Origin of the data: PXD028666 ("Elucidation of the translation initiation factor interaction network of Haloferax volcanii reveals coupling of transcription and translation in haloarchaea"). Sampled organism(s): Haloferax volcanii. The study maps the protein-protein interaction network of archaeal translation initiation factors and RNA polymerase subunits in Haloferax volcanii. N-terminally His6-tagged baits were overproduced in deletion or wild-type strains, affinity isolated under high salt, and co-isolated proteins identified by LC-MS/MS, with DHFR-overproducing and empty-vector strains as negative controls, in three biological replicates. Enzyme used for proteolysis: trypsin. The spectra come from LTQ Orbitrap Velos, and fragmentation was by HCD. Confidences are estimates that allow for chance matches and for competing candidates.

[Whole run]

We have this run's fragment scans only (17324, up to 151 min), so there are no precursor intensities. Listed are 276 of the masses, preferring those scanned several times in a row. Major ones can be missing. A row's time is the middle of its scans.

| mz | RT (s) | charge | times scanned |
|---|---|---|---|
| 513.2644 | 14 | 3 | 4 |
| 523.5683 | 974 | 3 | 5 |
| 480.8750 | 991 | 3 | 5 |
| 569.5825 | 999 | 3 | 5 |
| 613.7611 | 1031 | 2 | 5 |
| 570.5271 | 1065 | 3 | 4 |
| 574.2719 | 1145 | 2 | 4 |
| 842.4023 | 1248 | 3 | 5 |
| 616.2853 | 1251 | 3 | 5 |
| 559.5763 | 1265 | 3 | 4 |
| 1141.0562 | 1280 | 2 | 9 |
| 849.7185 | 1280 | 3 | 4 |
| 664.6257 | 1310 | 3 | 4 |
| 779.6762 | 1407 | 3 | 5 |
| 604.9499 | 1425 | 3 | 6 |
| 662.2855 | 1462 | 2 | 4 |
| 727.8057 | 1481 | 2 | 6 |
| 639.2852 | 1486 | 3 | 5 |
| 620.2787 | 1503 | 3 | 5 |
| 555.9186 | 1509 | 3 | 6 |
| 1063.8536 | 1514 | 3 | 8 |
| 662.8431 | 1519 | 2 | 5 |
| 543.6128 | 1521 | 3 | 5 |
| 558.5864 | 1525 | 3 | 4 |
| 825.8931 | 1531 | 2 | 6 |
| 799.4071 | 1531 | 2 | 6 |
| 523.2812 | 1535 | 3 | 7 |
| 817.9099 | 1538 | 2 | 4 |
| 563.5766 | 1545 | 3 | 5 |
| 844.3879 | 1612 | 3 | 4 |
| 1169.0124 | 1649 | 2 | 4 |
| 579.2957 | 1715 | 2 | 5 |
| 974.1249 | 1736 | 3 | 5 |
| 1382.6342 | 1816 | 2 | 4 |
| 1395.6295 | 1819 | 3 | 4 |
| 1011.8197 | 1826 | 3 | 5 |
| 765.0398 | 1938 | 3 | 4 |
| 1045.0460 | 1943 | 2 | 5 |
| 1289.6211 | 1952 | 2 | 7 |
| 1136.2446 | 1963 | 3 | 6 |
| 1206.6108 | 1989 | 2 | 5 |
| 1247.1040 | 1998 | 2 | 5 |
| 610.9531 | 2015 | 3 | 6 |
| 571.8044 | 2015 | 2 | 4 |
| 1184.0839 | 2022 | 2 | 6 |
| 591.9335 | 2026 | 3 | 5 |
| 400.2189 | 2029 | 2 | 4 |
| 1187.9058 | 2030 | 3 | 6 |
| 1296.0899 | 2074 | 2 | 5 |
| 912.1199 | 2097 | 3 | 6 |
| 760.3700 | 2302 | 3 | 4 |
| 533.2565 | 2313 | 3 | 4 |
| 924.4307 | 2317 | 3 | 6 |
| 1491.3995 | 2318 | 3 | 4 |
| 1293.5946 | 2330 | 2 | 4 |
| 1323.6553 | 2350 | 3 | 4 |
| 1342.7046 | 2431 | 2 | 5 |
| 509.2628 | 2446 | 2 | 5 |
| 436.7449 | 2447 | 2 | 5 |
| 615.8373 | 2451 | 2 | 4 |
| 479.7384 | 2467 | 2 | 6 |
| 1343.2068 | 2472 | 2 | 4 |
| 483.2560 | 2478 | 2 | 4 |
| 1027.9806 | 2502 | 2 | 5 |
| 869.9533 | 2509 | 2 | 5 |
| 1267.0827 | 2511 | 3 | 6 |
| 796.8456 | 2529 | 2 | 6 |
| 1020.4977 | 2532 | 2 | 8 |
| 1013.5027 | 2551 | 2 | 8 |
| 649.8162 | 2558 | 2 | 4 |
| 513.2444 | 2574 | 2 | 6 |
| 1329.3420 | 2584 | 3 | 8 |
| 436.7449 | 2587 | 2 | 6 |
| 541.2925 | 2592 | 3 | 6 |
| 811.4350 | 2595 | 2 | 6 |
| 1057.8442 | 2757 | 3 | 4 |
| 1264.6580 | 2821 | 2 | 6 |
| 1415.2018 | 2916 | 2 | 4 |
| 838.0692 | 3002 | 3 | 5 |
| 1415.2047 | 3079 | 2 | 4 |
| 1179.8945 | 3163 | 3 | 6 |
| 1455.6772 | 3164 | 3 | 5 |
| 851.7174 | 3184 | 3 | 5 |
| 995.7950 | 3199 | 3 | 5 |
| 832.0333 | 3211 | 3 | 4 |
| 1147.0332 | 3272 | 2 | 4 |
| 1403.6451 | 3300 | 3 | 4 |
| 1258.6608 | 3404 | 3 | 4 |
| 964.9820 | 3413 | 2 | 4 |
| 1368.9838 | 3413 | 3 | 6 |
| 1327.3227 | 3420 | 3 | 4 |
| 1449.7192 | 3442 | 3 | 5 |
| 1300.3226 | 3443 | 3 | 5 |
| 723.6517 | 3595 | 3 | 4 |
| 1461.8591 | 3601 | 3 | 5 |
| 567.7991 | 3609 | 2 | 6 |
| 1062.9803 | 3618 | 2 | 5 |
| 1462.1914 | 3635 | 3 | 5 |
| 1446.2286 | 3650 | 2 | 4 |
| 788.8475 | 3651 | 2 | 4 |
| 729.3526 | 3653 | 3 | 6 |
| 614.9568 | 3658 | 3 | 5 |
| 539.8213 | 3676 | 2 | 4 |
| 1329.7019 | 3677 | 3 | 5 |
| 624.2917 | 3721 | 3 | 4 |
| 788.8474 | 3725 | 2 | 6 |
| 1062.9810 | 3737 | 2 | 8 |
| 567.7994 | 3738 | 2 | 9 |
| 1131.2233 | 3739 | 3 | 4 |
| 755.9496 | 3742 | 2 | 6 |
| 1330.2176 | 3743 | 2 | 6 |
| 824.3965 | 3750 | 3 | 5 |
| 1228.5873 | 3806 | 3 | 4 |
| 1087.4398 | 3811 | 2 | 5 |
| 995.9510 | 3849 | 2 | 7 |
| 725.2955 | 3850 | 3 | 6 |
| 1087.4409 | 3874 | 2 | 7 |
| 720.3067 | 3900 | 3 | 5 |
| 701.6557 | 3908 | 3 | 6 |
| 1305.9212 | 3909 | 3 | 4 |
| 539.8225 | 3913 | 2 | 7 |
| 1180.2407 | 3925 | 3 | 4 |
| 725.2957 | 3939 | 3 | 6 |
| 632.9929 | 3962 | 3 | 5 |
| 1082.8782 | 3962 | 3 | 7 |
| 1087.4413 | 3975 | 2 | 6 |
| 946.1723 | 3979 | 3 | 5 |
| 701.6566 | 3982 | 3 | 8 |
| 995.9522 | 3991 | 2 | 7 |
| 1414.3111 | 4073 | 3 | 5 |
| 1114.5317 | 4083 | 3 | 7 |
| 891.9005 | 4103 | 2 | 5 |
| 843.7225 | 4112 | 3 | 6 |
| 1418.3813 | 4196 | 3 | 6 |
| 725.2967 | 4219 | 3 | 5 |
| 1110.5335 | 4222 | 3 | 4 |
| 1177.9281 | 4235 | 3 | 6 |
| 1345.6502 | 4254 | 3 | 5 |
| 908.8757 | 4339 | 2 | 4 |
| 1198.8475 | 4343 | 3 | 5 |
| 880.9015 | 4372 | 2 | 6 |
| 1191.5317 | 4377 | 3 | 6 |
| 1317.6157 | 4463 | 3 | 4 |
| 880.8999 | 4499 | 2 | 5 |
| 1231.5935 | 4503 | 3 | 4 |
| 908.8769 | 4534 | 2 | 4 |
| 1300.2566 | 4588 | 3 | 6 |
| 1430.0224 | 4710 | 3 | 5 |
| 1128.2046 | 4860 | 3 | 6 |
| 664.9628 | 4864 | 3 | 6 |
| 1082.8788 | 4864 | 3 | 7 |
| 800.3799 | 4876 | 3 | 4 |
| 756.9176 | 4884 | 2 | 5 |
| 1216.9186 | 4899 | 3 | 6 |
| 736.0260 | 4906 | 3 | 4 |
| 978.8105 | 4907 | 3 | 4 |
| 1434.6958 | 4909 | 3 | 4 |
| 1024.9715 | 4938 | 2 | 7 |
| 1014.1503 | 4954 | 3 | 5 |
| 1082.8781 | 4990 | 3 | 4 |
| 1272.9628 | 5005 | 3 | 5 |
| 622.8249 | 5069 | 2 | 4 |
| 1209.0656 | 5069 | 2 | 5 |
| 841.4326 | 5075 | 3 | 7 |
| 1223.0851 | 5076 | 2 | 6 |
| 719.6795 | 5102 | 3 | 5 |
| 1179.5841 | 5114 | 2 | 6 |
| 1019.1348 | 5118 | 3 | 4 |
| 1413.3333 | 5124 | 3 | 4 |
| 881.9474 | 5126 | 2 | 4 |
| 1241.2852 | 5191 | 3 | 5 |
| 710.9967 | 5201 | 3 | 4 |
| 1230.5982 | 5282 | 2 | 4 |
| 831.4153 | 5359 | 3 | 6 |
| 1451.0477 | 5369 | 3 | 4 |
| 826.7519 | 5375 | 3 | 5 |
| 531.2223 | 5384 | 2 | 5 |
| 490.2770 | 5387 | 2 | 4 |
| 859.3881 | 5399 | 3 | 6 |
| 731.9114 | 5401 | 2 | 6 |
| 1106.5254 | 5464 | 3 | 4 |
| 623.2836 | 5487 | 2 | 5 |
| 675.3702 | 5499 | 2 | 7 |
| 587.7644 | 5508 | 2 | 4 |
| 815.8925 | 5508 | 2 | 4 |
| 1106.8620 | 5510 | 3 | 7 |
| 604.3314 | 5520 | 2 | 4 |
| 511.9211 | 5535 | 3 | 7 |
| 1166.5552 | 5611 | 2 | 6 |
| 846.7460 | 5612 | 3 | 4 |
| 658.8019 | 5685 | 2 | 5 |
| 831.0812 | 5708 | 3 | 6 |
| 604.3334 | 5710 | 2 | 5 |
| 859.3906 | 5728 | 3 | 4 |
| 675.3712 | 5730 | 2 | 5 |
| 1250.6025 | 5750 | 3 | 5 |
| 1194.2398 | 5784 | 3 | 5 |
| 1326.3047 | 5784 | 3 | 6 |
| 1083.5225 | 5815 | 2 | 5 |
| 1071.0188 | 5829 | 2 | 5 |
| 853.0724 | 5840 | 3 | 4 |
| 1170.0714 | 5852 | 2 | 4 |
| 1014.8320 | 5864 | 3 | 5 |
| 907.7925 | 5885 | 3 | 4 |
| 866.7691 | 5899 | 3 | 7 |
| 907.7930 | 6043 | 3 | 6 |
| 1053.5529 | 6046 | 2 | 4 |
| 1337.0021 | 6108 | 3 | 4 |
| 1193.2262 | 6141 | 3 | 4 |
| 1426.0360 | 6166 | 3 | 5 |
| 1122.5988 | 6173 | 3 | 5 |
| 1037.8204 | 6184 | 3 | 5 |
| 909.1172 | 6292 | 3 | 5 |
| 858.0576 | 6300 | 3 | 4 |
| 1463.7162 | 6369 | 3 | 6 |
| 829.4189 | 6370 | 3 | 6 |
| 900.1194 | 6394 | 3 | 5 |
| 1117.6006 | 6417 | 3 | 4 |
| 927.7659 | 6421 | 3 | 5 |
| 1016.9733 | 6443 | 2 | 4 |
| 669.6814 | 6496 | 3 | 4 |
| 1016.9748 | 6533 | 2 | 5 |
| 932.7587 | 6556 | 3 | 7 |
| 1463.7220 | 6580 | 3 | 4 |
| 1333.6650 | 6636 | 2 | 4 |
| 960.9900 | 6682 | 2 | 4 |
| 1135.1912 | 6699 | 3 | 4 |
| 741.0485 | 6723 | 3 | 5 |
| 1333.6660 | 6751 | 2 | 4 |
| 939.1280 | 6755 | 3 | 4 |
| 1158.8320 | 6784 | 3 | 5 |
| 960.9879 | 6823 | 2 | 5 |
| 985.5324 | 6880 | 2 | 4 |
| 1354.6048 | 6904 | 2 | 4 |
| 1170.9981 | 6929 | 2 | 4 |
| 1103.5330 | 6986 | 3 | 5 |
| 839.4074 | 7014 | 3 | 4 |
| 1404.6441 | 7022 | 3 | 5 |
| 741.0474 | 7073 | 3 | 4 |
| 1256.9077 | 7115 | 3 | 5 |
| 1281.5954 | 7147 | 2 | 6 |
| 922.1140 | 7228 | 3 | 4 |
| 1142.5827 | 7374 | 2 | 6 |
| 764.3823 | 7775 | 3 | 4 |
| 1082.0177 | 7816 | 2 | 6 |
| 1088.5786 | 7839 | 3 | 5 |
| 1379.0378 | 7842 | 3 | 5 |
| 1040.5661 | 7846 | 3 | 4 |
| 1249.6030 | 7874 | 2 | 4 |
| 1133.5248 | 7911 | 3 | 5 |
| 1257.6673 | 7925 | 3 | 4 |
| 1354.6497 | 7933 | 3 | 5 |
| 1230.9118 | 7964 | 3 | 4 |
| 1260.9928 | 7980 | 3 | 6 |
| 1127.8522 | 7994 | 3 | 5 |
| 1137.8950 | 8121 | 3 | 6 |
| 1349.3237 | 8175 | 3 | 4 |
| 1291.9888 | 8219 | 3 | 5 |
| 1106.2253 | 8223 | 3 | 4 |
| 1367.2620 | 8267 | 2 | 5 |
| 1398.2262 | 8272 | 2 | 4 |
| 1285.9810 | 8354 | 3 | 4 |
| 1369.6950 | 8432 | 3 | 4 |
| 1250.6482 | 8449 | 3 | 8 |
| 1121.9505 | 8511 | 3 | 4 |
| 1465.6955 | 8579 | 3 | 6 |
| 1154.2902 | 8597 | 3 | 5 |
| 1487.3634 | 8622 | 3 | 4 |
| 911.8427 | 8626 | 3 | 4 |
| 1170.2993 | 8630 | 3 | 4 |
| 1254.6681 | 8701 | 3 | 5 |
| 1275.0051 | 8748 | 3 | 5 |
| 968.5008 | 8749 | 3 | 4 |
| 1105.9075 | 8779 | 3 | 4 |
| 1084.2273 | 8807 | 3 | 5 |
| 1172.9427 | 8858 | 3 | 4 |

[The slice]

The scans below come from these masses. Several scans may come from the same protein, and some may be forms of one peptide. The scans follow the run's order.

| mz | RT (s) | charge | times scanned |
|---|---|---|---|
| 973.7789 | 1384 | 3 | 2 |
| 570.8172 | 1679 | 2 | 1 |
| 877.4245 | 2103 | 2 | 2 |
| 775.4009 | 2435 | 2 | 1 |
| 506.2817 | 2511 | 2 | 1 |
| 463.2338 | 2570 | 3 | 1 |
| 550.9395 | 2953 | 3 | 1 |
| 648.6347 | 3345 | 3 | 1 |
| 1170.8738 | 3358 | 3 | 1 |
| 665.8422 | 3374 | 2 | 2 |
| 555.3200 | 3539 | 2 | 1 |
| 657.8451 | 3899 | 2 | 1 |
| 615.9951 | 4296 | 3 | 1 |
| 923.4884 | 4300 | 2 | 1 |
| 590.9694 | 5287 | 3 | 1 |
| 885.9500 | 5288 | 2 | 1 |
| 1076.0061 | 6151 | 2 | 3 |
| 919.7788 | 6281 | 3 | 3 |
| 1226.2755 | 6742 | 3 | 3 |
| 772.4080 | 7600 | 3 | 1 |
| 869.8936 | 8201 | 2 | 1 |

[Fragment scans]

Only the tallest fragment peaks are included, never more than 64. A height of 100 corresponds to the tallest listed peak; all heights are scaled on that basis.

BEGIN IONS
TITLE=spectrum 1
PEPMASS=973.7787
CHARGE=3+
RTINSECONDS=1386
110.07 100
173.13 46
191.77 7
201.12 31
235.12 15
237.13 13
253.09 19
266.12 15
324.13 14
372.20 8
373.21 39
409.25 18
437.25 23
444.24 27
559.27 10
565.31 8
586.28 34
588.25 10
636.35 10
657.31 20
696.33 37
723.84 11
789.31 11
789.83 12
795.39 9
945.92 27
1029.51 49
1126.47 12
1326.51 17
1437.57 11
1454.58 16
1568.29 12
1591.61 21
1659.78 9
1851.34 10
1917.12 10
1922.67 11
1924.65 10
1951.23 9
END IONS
Plausible peptides:
* SLVHQAEHADRSDVDDDPHVHDAPEK | 90%
Protein: NAD(P)H-dependent oxidoreductase subunit E (JK351_03005, A0A8T5CJ66)
Explained peaks: imm(H) = 110.07, y9 = 1029.51, a2 = 173.13, y3 = 373.21, y6 = 696.33, b2 = 201.12, b17++ = 945.92, y4 = 444.24, b4 = 437.25, int(PHVHDA) = 657.31, int(HD) = 253.09, a4 = 409.25, int(PH) = 235.12, int(HQ) = 266.12, int(HAD) = 324.13, int(VH) = 237.13, b13++ = 723.84, y5 = 559.27, b6 = 636.35, y7 = 795.39, b5 = 565.31

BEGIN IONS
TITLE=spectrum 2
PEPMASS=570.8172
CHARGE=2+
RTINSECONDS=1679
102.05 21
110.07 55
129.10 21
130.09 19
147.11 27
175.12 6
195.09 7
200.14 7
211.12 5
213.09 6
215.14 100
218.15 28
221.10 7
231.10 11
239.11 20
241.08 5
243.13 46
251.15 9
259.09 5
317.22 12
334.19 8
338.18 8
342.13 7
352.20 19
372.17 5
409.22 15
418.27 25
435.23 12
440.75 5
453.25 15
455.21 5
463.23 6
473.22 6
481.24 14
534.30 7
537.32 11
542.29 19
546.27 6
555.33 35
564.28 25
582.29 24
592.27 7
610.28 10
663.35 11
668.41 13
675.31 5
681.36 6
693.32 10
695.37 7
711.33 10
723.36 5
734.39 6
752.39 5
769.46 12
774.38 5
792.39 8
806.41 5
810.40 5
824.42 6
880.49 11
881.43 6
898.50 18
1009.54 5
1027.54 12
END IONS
Plausible peptides:
* LEETLHTVAK | 99%
Protein: NAD(P)H-dependent oxidoreductase subunit E (JK351_03005, A0A8T5CJ66)
Explained peaks: a2 = 215.14, imm(H) = 110.07, b2 = 243.13, y5 = 555.33, y2 = 218.15, y1 = 147.11, y4 = 418.27, y1-H2O = 129.10, imm(E) = 102.05, int(HT) = 239.11, y1-NH3 = 130.09, int(TLH) = 352.20, y8 = 898.50, int(HTVA) = 409.22, int(TLHT) = 453.25, int(ETLH) = 481.24, y6 = 668.41, y7 = 769.46, y9 = 1027.54, y3 = 317.22, y5-H2O = 537.32, int(ET) = 231.10, y8-H2O = 880.49, int(LH) = 251.15, int(HTV) = 338.18, int(TLH-H2O) = 334.19, y2-H2O = 200.14, a6 = 695.37, int(HT-H2O) = 221.10, int(ET-H2O) = 213.09, b7 = 824.42, b4 = 473.22, int(EE-H2O) = 241.08, b6 = 723.36, b3 = 372.17, b4-H2O = 455.21, y9-H2O = 1009.54, int(EE) = 259.09, y8-H2O++ = 440.75, int(HT-CO) = 211.12, b7-H2O = 806.41

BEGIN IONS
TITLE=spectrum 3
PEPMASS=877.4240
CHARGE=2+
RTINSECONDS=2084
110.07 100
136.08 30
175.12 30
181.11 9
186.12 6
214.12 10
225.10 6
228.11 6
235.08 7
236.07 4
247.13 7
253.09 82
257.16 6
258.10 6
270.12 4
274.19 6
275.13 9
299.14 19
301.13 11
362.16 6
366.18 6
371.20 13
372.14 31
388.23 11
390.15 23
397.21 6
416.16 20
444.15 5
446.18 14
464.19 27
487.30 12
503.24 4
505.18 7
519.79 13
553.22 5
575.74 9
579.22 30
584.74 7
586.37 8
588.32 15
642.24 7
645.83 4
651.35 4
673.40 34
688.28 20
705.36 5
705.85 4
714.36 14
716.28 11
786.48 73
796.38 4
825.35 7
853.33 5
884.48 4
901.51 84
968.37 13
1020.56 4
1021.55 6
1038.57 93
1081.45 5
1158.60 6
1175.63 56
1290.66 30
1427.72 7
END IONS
Plausible peptides:
* YYHDHHDISVVNVR | 99%
Protein: NAD-dependent glucose-6-phosphate dehydrogenase (azf, D4GS48)
Explained peaks: imm(H) = 110.07, y9 = 1038.57, y8 = 901.51, int(HD) = 253.09, y7 = 786.48, y10 = 1175.63, y6 = 673.40, y1 = 175.12, y11 = 1290.66, imm(Y) = 136.08, b4 = 579.22, b3 = 464.19, int(HDH) = 390.15, int(YHD) = 416.16, a5 = 688.28, a2 = 299.14, y10++ = 588.32, y12++ = 714.36, b3-H2O = 446.18, y9++ = 519.79, b7 = 968.37, y3-NH3 = 371.20, y4 = 487.30, b5 = 716.28, int(YH) = 301.13, y3 = 388.23, int(VN) = 214.12, b9-H2O++ = 575.74, int(HH) = 275.13, y5 = 586.37, a6 = 825.35, int(HH-CO) = 247.13, y12 = 1427.72, b9++ = 584.74, int(DHHD) = 505.18, y2 = 274.19, int(VN-CO) = 186.12, int(HDI) = 366.18, int(HD-CO) = 225.10, y10-NH3 = 1158.60, y2-NH3 = 257.16, int(YHDH) = 553.22, b6 = 853.33, b8 = 1081.45, int(HHDI) = 503.24, y8-NH3 = 884.48, y11++ = 645.83, y12-NH3++ = 705.85, y9-H2O = 1020.56

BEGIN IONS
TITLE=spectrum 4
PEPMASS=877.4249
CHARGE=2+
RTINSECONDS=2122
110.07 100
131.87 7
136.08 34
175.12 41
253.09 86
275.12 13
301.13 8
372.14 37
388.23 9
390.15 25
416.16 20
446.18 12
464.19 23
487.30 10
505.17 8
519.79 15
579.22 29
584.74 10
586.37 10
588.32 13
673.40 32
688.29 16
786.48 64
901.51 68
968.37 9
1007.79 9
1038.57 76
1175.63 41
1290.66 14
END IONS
Same precursor as scan 3. Shared peaks include scan 3's y6, y7, y8, y9, y9++, y10, y10++ and y11.
Plausible peptides:
* YYHDHHDISVVNVR | 99%
Protein: NAD-dependent glucose-6-phosphate dehydrogenase (azf, D4GS48)
Explained peaks: imm(H) = 110.07, int(HD) = 253.09, y9 = 1038.57, y8 = 901.51, y7 = 786.48, y1 = 175.12, y10 = 1175.63, imm(Y) = 136.08, y6 = 673.40, b4 = 579.22, int(HDH) = 390.15, b3 = 464.19, int(YHD) = 416.16, y9++ = 519.79, y11 = 1290.66, int(HH) = 275.12, y10++ = 588.32, b3-H2O = 446.18, y5 = 586.37, b9++ = 584.74, y4 = 487.30, y3 = 388.23, b7 = 968.37, int(YH) = 301.13

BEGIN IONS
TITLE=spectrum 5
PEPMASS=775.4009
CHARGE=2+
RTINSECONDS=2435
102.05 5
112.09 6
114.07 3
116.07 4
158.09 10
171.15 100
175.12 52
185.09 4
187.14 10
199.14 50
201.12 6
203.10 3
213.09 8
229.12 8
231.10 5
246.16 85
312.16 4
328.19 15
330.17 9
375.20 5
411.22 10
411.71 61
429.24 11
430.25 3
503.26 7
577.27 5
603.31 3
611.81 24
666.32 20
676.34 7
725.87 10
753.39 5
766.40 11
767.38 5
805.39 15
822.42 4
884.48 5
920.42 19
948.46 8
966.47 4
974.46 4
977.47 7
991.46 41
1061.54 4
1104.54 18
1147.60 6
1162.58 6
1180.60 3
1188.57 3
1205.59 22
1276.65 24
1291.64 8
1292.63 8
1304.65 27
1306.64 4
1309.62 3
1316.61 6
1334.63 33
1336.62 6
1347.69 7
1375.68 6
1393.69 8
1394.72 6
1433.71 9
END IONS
Plausible peptides:
* VVETLADRYQEAR | 99%
Protein: NAD(P)H-dependent oxidoreductase subunit E (JK351_03005, A0A8T5CJ66)
Explained peaks: a2 = 171.15, y2 = 246.16, y6++ = 411.71, y1 = 175.12, b2 = 199.14, y8-NH3 = 991.46, y11-NH3 = 1334.63, b11 = 1304.65, a11 = 1276.65, y10++ = 611.81, y10-NH3 = 1205.59, y5 = 666.32, y7-NH3 = 920.42, y9-NH3 = 1104.54, b3 = 328.19, y6-NH3 = 805.39, b4 = 429.24, parent-H2O++ = 766.40, y1-NH3 = 158.09, b4-H2O = 411.22, y12++ = 725.87, int(VET) = 330.17, y12-NH3 = 1433.71, int(ET-H2O) = 213.09, int(VE) = 229.12, a12 = 1347.69, y4 = 503.26, imm(R-NH3) = 112.09, b12 = 1375.68, int(VE-CO) = 201.12, b8 = 884.48, y3 = 375.20, int(ET) = 231.10, imm(E) = 102.05, int(RYQE) = 577.27, y6 = 822.42, int(VET-H2O) = 312.16, int(ET-CO) = 203.10

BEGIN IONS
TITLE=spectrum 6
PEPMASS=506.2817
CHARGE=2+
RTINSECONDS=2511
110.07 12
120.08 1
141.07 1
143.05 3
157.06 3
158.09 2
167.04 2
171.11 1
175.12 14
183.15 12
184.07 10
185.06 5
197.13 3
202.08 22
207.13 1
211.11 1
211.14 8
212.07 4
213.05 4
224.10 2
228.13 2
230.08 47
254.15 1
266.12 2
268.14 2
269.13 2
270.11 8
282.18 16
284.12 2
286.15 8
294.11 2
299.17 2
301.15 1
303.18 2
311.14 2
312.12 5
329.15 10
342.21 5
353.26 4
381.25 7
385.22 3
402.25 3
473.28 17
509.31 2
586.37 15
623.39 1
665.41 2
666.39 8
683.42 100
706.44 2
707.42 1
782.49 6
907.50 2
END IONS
Plausible peptides:
* NDVPLAVQR | 99%
Protein: NAD(P)H-dependent oxidoreductase subunit E (JK351_03005, A0A8T5CJ66)
Explained peaks: y6 = 683.42, b2 = 230.08, a2 = 202.08, y4 = 473.28, int(PLA) = 282.18, y5 = 586.37, y1 = 175.12, int(PL-CO) = 183.15, b3 = 329.15, y6-NH3 = 666.39, int(PL) = 211.14, y2-NH3 = 286.15, int(VPLA) = 381.25, y7 = 782.49, b3-NH3 = 312.12, y6++ = 342.21, b2-NH3 = 213.05, b2-H2O = 212.07, y3 = 402.25, y3-NH3 = 385.22, int(VP) = 197.13, y2 = 303.18, b3-H2O = 311.14, y1-NH3 = 158.09, int(AVQ) = 299.17, int(VQ) = 228.13, int(PLAVQ) = 509.31, int(AV) = 171.11, a3 = 301.15

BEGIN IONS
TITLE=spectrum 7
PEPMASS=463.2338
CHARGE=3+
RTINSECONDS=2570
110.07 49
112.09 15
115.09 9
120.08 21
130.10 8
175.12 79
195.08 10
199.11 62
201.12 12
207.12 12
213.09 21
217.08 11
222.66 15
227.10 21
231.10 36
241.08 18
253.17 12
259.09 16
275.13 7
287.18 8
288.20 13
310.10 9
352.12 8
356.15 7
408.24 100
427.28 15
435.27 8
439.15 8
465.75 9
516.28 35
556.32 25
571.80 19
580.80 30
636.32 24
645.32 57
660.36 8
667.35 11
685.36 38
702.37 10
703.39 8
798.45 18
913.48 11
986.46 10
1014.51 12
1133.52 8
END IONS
Plausible peptides:
* PEETDLEELRR selected as M+1 | 99%
Protein: Pyridoxal 5'-phosphate synthase subunit PdxS (pdxS, A0A8T5D3Q7)
Explained peaks: y6++ = 408.24, y1 = 175.12, a2 = 199.11, y10++ = 645.32, y5-NH3 = 685.36, int(ET) = 231.10, y8++ = 516.28, y9++ = 580.80, y4-NH3 = 556.32, y10-H2O++ = 636.32, b2 = 227.10, int(ET-H2O) = 213.09, y9-H2O++ = 571.80, y6-NH3 = 798.45, int(EE-H2O) = 241.08, int(EE) = 259.09, y3-NH3 = 427.28, y3++ = 222.66, imm(R-NH3) = 112.09, y7-NH3 = 913.48, int(TD) = 217.08, y7++ = 465.75, y4++ = 287.18, b3 = 356.15

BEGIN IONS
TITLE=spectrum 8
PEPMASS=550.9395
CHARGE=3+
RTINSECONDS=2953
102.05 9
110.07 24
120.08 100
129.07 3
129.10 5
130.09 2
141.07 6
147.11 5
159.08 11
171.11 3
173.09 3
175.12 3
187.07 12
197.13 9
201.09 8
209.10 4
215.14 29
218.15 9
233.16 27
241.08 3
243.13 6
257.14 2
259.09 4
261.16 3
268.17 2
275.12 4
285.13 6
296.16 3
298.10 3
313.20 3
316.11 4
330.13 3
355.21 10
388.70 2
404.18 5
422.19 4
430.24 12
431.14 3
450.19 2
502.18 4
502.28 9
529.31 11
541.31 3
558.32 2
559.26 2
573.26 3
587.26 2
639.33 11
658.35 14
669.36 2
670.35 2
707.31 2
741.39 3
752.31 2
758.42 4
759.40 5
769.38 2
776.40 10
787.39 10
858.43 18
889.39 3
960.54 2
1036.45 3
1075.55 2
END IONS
Plausible peptides:
* FLGEEDAIHHFHAK | 99%
Protein: Sugar phosphate isomerase/epimerase (JK351_04695, A0A8T5CK75)
Explained peaks: imm(F) = 120.08, a2 = 233.16, imm(H) = 110.07, int(GE) = 187.07, y5 = 639.33, int(GE-CO) = 159.08, y3 = 355.21, y6 = 776.40, imm(E) = 102.05, y4 = 502.28, y2 = 218.15, int(HF) = 285.13, y1-H2O = 129.10, y1 = 147.11, int(GEE) = 316.11, int(EE) = 259.09, int(HH) = 275.12, int(HA) = 209.10, int(HHF) = 422.19, int(EE-H2O) = 241.08, int(GEE-H2O) = 298.10, b2 = 261.16, int(LG) = 171.11, int(GEED) = 431.14, y1-NH3 = 130.09, int(HF-CO) = 257.14, y6++ = 388.70

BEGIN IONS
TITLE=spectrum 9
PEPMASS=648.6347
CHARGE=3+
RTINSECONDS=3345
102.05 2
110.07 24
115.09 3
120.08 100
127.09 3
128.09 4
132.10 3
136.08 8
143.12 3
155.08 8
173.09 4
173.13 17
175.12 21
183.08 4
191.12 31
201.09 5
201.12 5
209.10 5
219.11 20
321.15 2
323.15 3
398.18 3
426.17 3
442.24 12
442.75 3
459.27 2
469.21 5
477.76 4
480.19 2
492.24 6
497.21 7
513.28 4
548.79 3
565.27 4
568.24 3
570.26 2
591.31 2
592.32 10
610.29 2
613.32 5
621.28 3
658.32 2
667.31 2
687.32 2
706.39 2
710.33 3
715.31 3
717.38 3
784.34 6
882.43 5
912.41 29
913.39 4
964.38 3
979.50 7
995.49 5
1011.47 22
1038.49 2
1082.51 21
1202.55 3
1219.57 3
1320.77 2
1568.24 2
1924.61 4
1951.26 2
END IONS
Plausible peptides:
* FAFASSNHAVGAYETTDR | 99%
Protein: NAD-dependent glucose-6-phosphate dehydrogenase (azf, D4GS48)
Explained peaks: imm(F) = 120.08, a2 = 191.12, y8 = 912.41, imm(H) = 110.07, y9 = 1011.47, y10 = 1082.51, y1 = 175.12, b2 = 219.11, imm(Y) = 136.08, y4 = 492.24, y6 = 784.34, int(HA) = 209.10, y5 = 621.28, y11 = 1219.57, y11-NH3 = 1202.55, int(SSNH) = 426.17, y11++ = 610.29, imm(E) = 102.05, y12++ = 667.31

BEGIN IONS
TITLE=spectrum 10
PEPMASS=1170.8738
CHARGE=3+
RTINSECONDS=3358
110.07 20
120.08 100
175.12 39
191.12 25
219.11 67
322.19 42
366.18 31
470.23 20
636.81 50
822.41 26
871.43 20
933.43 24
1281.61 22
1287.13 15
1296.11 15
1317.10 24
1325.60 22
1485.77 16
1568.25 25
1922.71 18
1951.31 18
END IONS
Plausible peptides:
* FAFASSNHAVGAYETTDRTPDMYRPHHEFR | 90%
Protein: NAD-dependent glucose-6-phosphate dehydrogenase (azf, D4GS48)
Explained peaks: imm(F) = 120.08, b2 = 219.11, y9++ = 636.81, y2 = 322.19, y1 = 175.12, b3 = 366.18, y6 = 822.41, a2 = 191.12, b9 = 933.43, y13++ = 871.43, imm(H) = 110.07

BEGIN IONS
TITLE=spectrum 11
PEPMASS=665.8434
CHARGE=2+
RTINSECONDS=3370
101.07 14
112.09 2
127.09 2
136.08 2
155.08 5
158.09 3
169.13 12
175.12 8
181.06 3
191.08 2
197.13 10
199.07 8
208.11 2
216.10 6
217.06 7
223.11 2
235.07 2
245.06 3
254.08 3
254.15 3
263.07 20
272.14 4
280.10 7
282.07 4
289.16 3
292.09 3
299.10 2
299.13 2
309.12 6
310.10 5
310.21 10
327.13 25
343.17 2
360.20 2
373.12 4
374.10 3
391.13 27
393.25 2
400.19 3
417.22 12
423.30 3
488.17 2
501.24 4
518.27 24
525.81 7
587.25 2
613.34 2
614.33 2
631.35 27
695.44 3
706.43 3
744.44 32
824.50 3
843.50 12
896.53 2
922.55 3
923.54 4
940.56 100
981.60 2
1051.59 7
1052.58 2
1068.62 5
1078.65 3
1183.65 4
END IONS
Plausible peptides:
* M[+15.9949]DQPVLLTGAGGR | 99%
Protein: NAD-dependent glucose-6-phosphate dehydrogenase (azf, D4GS48)
Explained peaks: y10 = 940.56, y8 = 744.44, b3 = 391.13, y7 = 631.35, b3-CH4SO = 327.13, y6 = 518.27, b2 = 263.07, imm(Q) = 101.07, y9 = 843.50, int(PV-CO) = 169.13, y5 = 417.22, int(PVL) = 310.21, int(PV) = 197.13, y1 = 175.12, b2-CH4SO = 199.07, y11-NH3 = 1051.59, y11-H2O++ = 525.81, y11 = 1068.62, y10-NH3 = 923.54, b3-H2O = 373.12, y12 = 1183.65, y6-NH3 = 501.24, y3-NH3 = 272.14, y5-NH3 = 400.19, b2-H2O = 245.06, y1-NH3 = 158.09, b3-NH3 = 374.10, y3 = 289.16, y10-H2O = 922.55, int(PVLL) = 423.30, y7-NH3 = 614.33, y4 = 360.20, b5 = 587.25, y4-NH3 = 343.17, y7-H2O = 613.34, a2 = 235.07, imm(R-NH3) = 112.09

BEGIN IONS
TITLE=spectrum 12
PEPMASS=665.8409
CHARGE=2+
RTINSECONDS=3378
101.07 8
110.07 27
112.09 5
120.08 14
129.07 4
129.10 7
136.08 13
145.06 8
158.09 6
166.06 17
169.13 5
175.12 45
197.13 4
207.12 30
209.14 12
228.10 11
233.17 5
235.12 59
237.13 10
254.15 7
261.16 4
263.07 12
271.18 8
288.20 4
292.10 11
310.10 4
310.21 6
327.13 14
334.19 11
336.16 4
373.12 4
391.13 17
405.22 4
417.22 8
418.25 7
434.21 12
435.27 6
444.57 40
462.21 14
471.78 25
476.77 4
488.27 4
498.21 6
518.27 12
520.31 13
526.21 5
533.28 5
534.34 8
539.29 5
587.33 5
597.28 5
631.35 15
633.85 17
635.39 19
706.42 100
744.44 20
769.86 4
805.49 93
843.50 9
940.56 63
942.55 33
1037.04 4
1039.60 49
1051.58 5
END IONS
The same precursor as scan 11 and at about the same time. Recurring here: scan 11's b3, y1, y5, y6, y7, y8, y9 and y10.
Plausible peptides:
* M[+15.9949]DQPVLLTGAGGR | 99%
Protein: NAD-dependent glucose-6-phosphate dehydrogenase (azf, D4GS48)
Explained peaks: y10 = 940.56, y1 = 175.12, y8 = 744.44, b3 = 391.13, y7 = 631.35, b3-CH4SO = 327.13, y6 = 518.27, b2 = 263.07, y9 = 843.50, y5 = 417.22, imm(Q) = 101.07, y1-NH3 = 158.09, int(PVL) = 310.21, y11-NH3 = 1051.58, imm(R-NH3) = 112.09, b3-H2O = 373.12

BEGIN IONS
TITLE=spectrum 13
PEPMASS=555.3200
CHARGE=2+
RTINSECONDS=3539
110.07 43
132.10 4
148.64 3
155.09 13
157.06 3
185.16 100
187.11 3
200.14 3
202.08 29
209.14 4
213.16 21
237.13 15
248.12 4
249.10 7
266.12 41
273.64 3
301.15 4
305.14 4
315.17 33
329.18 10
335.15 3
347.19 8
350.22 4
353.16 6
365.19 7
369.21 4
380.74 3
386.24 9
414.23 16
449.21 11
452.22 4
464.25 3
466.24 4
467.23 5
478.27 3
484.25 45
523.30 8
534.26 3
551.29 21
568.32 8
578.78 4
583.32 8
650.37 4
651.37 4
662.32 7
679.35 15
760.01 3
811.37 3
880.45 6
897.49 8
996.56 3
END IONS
Plausible peptides:
* IVSNLVHQSL | 99%
Protein: NAD(P)H-dependent oxidoreductase subunit E (JK351_03005, A0A8T5CJ66)
Explained peaks: a2 = 185.16, y4 = 484.25, imm(H) = 110.07, int(HQ) = 266.12, int(SNL) = 315.17, int(SN) = 202.08, b2 = 213.16, b4 = 414.23, int(VH) = 237.13, y3-H2O = 329.18, a4 = 386.24, y5 = 583.32, y3 = 347.19, int(VHQ) = 365.19, int(HQS) = 353.16, y8-NH3 = 880.45, y4-NH3 = 467.23, int(VH-CO) = 209.14, y4-H2O = 466.24, y1 = 132.10, int(VSN) = 301.15, int(LVH) = 350.22, int(HQS-H2O) = 335.15, y9 = 996.56, int(VS) = 187.11

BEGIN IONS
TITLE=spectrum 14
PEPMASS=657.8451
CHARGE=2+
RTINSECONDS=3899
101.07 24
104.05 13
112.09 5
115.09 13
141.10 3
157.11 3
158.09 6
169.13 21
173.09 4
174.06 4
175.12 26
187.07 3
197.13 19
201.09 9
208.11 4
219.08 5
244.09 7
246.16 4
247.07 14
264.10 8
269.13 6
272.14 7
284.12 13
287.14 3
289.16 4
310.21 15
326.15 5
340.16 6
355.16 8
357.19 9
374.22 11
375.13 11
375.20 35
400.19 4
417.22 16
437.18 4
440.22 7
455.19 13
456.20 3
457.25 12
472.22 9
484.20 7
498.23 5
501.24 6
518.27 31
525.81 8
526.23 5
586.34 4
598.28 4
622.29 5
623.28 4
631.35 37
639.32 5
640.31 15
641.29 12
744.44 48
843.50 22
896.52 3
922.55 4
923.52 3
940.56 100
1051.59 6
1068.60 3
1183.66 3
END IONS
Compared with scan 12, this peptide measures about 15.99 Da lighter. Recurring here: that scan's y1, y5, y6, y7, y8, y9 and y10. Moved by the same mass: scan 12's b2 to 247.07, b3 to 375.13.
Plausible peptides:
* MDQPVLLTGAGGR | 99%
Protein: NAD-dependent glucose-6-phosphate dehydrogenase (azf, D4GS48)
Explained peaks: y10 = 940.56, y8 = 744.44, y7 = 631.35, y6 = 518.27, y1 = 175.12, imm(Q) = 101.07, y9 = 843.50, int(PV-CO) = 169.13, int(PV) = 197.13, y5 = 417.22, int(PVL) = 310.21, b2 = 247.07, imm(M) = 104.05, b3 = 375.13, y11-H2O++ = 525.81, y3-NH3 = 272.14, int(DQ) = 244.09, y6-NH3 = 501.24, y1-NH3 = 158.09, y11-NH3 = 1051.59, a2 = 219.08, imm(R-NH3) = 112.09, y10-H2O = 922.55, y3 = 289.16, y5-NH3 = 400.19, y10-NH3 = 923.52, y1-H2O = 157.11, int(TGAG) = 287.14

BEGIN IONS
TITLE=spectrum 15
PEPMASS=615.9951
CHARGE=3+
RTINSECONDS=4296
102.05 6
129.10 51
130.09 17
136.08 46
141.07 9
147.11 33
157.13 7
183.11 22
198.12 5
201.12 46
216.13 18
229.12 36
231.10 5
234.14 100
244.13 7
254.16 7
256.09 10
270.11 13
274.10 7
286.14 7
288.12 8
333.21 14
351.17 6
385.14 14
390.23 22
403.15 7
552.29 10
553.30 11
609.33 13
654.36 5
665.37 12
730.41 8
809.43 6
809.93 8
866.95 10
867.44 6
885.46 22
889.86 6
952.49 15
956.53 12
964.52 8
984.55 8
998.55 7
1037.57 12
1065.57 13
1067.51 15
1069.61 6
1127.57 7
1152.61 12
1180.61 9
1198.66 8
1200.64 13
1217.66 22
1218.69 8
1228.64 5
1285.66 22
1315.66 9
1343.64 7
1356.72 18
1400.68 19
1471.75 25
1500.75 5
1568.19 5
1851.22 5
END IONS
Plausible peptides:
* LDGTELPRPSNLYGVSK | 99%
Protein: NAD-dependent glucose-6-phosphate dehydrogenase (azf, D4GS48)
Explained peaks: y2 = 234.14, y1-H2O = 129.10, imm(Y) = 136.08, a2 = 201.12, b2 = 229.12, y1 = 147.11, y11 = 1217.66, y4 = 390.23, y2-H2O = 216.13, y1-NH3 = 130.09, y3 = 333.21, y11-NH3 = 1200.64, int(GTE-H2O) = 270.11, y11++ = 609.33, a11 = 1152.61, int(PRPSNL) = 665.37, y5 = 553.30, y16++ = 866.95, int(DGT-H2O) = 256.09, y10-NH3++ = 552.29, b11 = 1180.61, int(GTE) = 288.12, y9 = 964.52, y13++ = 730.41, int(DGTE) = 403.15, int(PR) = 254.16, int(DGT) = 274.10, int(GVS) = 244.13, b3 = 286.14, y15++ = 809.43, imm(E) = 102.05, int(TE) = 231.10

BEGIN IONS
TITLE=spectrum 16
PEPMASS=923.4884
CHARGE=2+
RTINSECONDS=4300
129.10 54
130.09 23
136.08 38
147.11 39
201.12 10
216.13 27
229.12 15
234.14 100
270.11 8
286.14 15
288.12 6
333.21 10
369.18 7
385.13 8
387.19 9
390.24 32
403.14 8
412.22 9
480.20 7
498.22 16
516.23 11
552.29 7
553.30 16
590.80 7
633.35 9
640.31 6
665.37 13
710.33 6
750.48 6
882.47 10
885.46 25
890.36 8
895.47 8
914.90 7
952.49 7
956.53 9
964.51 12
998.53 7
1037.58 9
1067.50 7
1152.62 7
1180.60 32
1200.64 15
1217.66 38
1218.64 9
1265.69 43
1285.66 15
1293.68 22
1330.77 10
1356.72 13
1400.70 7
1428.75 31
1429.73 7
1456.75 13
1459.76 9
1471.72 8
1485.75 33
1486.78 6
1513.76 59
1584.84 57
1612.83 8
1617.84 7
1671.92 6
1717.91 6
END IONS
Same neutral mass as scan 15, at another charge and at about the same time. Shared peaks include that scan's b11, y1, y2, y3, y4, y5, y9 and y11.
Plausible peptides:
* LDGTELPRPSNLYGVSK | 99%
Protein: NAD-dependent glucose-6-phosphate dehydrogenase (azf, D4GS48)
Explained peaks: y2 = 234.14, b14 = 1513.76, a15 = 1584.84, y1-H2O = 129.10, a12 = 1265.69, y1 = 147.11, y11 = 1217.66, imm(Y) = 136.08, b11 = 1180.60, y4 = 390.24, a13 = 1428.75, y2-H2O = 216.13, y1-NH3 = 130.09, b12 = 1293.68, y5 = 553.30, b5-H2O = 498.22, y11-NH3 = 1200.64, b2 = 229.12, b3 = 286.14, b13 = 1456.75, int(PRPSNL) = 665.37, y9 = 964.51, b5 = 516.23, b8 = 882.47, y3 = 333.21, a2 = 201.12, b4 = 387.19, b15 = 1612.83, int(GTE-H2O) = 270.11, int(DGTE) = 403.14, y10-NH3++ = 552.29, b11++ = 590.80, b4-H2O = 369.18, y15 = 1617.84, int(GTE) = 288.12

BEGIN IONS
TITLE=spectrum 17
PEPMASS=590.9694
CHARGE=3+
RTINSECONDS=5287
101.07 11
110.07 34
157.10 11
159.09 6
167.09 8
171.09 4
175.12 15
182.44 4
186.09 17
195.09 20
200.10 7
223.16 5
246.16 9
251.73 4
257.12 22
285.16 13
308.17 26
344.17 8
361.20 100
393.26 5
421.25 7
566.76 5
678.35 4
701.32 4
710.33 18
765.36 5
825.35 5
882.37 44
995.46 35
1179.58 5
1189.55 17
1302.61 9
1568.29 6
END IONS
Plausible peptides:
* VGQAILGHIGDAYDWR | 99%
Protein: NAD-dependent glucose-6-phosphate dehydrogenase (azf, D4GS48)
Explained peaks: y2 = 361.20, y7 = 882.37, y8 = 995.46, imm(H) = 110.07, int(LGH) = 308.17, int(GQA) = 257.12, int(GH) = 195.09, y5 = 710.33, y10 = 1189.55, int(GQ) = 186.09, y1 = 175.12, b3 = 285.16, b2 = 157.10, imm(Q) = 101.07, y2-NH3 = 344.17, int(GH-CO) = 167.09, int(QA) = 200.10, int(ILGH) = 421.25, imm(W) = 159.09, y9++ = 566.76, y6 = 825.35

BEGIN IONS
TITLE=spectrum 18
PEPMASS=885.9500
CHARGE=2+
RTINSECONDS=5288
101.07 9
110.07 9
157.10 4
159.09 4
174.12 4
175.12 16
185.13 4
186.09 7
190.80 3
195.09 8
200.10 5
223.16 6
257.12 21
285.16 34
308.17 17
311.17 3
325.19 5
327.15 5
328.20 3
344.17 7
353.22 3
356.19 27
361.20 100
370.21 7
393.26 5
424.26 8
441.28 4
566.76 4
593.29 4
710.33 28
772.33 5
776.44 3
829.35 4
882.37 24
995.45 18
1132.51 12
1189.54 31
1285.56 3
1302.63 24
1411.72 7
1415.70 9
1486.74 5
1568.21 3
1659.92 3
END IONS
Same neutral mass as scan 17, at another charge and at about the same time. The peaks in common include that scan's b3, y1, y2, y5, y7, y8, y9++ and y10.
Plausible peptides:
* VGQAILGHIGDAYDWR | 99%
Protein: NAD-dependent glucose-6-phosphate dehydrogenase (azf, D4GS48)
Explained peaks: y2 = 361.20, b3 = 285.16, y10 = 1189.54, y5 = 710.33, b4 = 356.19, y11 = 1302.63, y7 = 882.37, int(GQA) = 257.12, y8 = 995.45, int(LGH) = 308.17, y1 = 175.12, y9 = 1132.51, imm(H) = 110.07, imm(Q) = 101.07, y12 = 1415.70, int(GH) = 195.09, int(GQAI) = 370.21, int(GQ) = 186.09, y2-NH3 = 344.17, int(QA) = 200.10, y13 = 1486.74, b2 = 157.10, imm(W) = 159.09, y9++ = 566.76, int(AI) = 185.13, a4 = 328.20, b8 = 776.44

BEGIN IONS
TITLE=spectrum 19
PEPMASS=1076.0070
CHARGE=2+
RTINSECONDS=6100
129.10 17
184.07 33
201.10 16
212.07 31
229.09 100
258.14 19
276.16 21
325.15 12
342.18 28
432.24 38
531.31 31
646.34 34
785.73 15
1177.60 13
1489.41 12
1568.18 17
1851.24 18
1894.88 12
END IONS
Plausible peptides:
* NNIDGTQQMFDAAVDVGVEK | 90%
Protein: NAD-dependent glucose-6-phosphate dehydrogenase (azf, D4GS48)
Explained peaks: b2 = 229.09, y4 = 432.24, y6 = 646.34, y5 = 531.31, b2-NH3 = 212.07, b3 = 342.18, y2 = 276.16, y2-H2O = 258.14, y1-H2O = 129.10, a2 = 201.10, b3-NH3 = 325.15

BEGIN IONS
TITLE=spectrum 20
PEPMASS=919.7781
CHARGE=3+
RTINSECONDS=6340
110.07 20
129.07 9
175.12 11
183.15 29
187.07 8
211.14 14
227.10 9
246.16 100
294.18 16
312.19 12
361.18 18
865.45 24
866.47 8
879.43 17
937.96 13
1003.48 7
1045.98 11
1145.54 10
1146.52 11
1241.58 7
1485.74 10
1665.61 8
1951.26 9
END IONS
Plausible peptides: no peptide assigned

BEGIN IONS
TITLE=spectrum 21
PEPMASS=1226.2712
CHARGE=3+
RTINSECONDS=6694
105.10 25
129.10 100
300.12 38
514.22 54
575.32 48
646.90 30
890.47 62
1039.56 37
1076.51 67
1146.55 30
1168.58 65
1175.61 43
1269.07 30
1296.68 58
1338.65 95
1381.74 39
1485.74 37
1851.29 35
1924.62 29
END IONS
Plausible peptides:
* LLDREPLSDEKIPDSVDSTEVYVADVTDETAVR | 90%
Protein: NAD-dependent glucose-6-phosphate dehydrogenase (azf, D4GS48)
Explained peaks: y12 = 1338.65, y10 = 1076.51, b10 = 1168.58, y8 = 890.47, b11 = 1296.68, int(PDSVD) = 514.22, y5 = 575.32, y11 = 1175.61, int(PDS) = 300.12, b27-NH3++ = 1485.74, b9 = 1039.56

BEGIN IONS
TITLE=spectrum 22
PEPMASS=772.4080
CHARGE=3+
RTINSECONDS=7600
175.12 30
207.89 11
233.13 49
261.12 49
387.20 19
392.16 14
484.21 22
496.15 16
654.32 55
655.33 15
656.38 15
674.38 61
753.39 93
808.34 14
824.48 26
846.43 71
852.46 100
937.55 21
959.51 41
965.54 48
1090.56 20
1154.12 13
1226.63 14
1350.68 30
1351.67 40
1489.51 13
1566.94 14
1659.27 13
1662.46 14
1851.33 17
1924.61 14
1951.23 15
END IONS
Plausible peptides:
* DRPDAVVVLPYMLGDGVLTER | 99%
Protein: NAD(P)H-dependent oxidoreductase subunit E (JK351_03005, A0A8T5CJ66)
Explained peaks: b8 = 852.46, b7 = 753.39, y8 = 846.43, y6 = 674.38, b6 = 654.32, int(PY-CO) = 233.13, int(PY) = 261.12, b9 = 965.54, y9 = 959.51, y12 = 1350.68, y1 = 175.12, b4 = 484.21, a9 = 937.55, y10 = 1090.56, y3-H2O = 387.20, y6-H2O = 656.38, int(PYM) = 392.16

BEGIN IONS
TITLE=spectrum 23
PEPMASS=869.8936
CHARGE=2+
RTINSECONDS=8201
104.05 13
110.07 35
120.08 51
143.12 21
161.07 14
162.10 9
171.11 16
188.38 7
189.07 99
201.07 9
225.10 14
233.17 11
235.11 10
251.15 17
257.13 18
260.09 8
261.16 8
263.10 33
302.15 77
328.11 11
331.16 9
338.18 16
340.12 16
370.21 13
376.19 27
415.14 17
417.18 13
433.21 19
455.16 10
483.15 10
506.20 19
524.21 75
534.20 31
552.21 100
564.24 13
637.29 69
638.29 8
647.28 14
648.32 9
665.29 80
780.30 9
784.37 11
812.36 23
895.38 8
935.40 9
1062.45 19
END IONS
Plausible peptides:
* MGLFDIPDDSHLFTM | 90%
Protein: DUF357 domain-containing protein (FQA18_16700, A0A558G503)
Explained peaks: int(PDDSH) = 552.21, b2 = 189.07, int(PDDSHL) = 665.29, b3 = 302.15, imm(F) = 120.08, imm(H) = 110.07, int(LFD) = 376.19, int(GLFD) = 433.21, y9 = 1062.45, int(PDDS) = 415.14, int(DSH) = 340.12, int(SHL) = 338.18, a2 = 161.07, imm(M) = 104.05, int(PDD) = 328.11, y5 = 648.32

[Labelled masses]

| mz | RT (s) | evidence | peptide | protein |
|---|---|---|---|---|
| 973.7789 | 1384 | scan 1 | SLVHQAEHADRSDVDDDPHVHDAPEK | NAD(P)H-dependent oxidoreductase subunit E (A0A8T5CJ66) |
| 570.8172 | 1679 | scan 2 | LEETLHTVAK | NAD(P)H-dependent oxidoreductase subunit E (A0A8T5CJ66) |
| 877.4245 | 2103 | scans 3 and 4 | YYHDHHDISVVNVR | azf |
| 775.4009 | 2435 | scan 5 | VVETLADRYQEAR | NAD(P)H-dependent oxidoreductase subunit E (A0A8T5CJ66) |
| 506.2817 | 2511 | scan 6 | NDVPLAVQR | NAD(P)H-dependent oxidoreductase subunit E (A0A8T5CJ66) |
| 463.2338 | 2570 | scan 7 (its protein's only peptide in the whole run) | PEETDLEELRR selected as M+1 | pdxS (rests on one peptide) |
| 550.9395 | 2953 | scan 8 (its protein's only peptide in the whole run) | FLGEEDAIHHFHAK | Sugar phosphate isomerase/epimerase (A0A8T5CK75) (rests on one peptide) |
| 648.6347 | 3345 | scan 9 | FAFASSNHAVGAYETTDR | azf |
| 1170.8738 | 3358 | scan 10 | FAFASSNHAVGAYETTDRTPDMYRPHHEFR | azf |
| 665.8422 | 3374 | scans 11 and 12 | M[+15.9949]DQPVLLTGAGGR | azf |
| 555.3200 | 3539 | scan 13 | IVSNLVHQSL | NAD(P)H-dependent oxidoreductase subunit E (A0A8T5CJ66) |
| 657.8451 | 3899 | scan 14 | MDQPVLLTGAGGR | azf |
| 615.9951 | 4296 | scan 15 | LDGTELPRPSNLYGVSK | azf |
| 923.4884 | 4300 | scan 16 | LDGTELPRPSNLYGVSK | azf |
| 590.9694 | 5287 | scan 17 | VGQAILGHIGDAYDWR | azf |
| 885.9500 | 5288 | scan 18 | VGQAILGHIGDAYDWR | azf |
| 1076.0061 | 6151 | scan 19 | NNIDGTQQMFDAAVDVGVEK | azf |
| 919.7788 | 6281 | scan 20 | unknown | - |
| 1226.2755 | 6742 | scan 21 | LLDREPLSDEKIPDSVDSTEVYVADVTDETAVR | azf |
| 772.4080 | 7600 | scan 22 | DRPDAVVVLPYMLGDGVLTER | NAD(P)H-dependent oxidoreductase subunit E (A0A8T5CJ66) |
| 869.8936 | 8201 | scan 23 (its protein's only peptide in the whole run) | MGLFDIPDDSHLFTM | DUF357 domain-containing protein (A0A558G503) (rests on one peptide) |

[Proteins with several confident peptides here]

- Scans 1, 2, 5, 6, 13 and 22: 6 peptides of NAD(P)H-dependent oxidoreductase subunit E (JK351_03005, A0A8T5CJ66). These scans cover residues 87-95, 187-217, 246-258, 291-316 and 397-406 of its 406 residues.
- Scans 3, 4, 9, 10, 11, 12, 14, 15, 16, 17, 18, 19 and 21: 8 peptides of NAD-dependent glucose-6-phosphate dehydrogenase (azf, D4GS48). These scans cover residues 1-62, 90-156 and 165-178 of its 262 residues.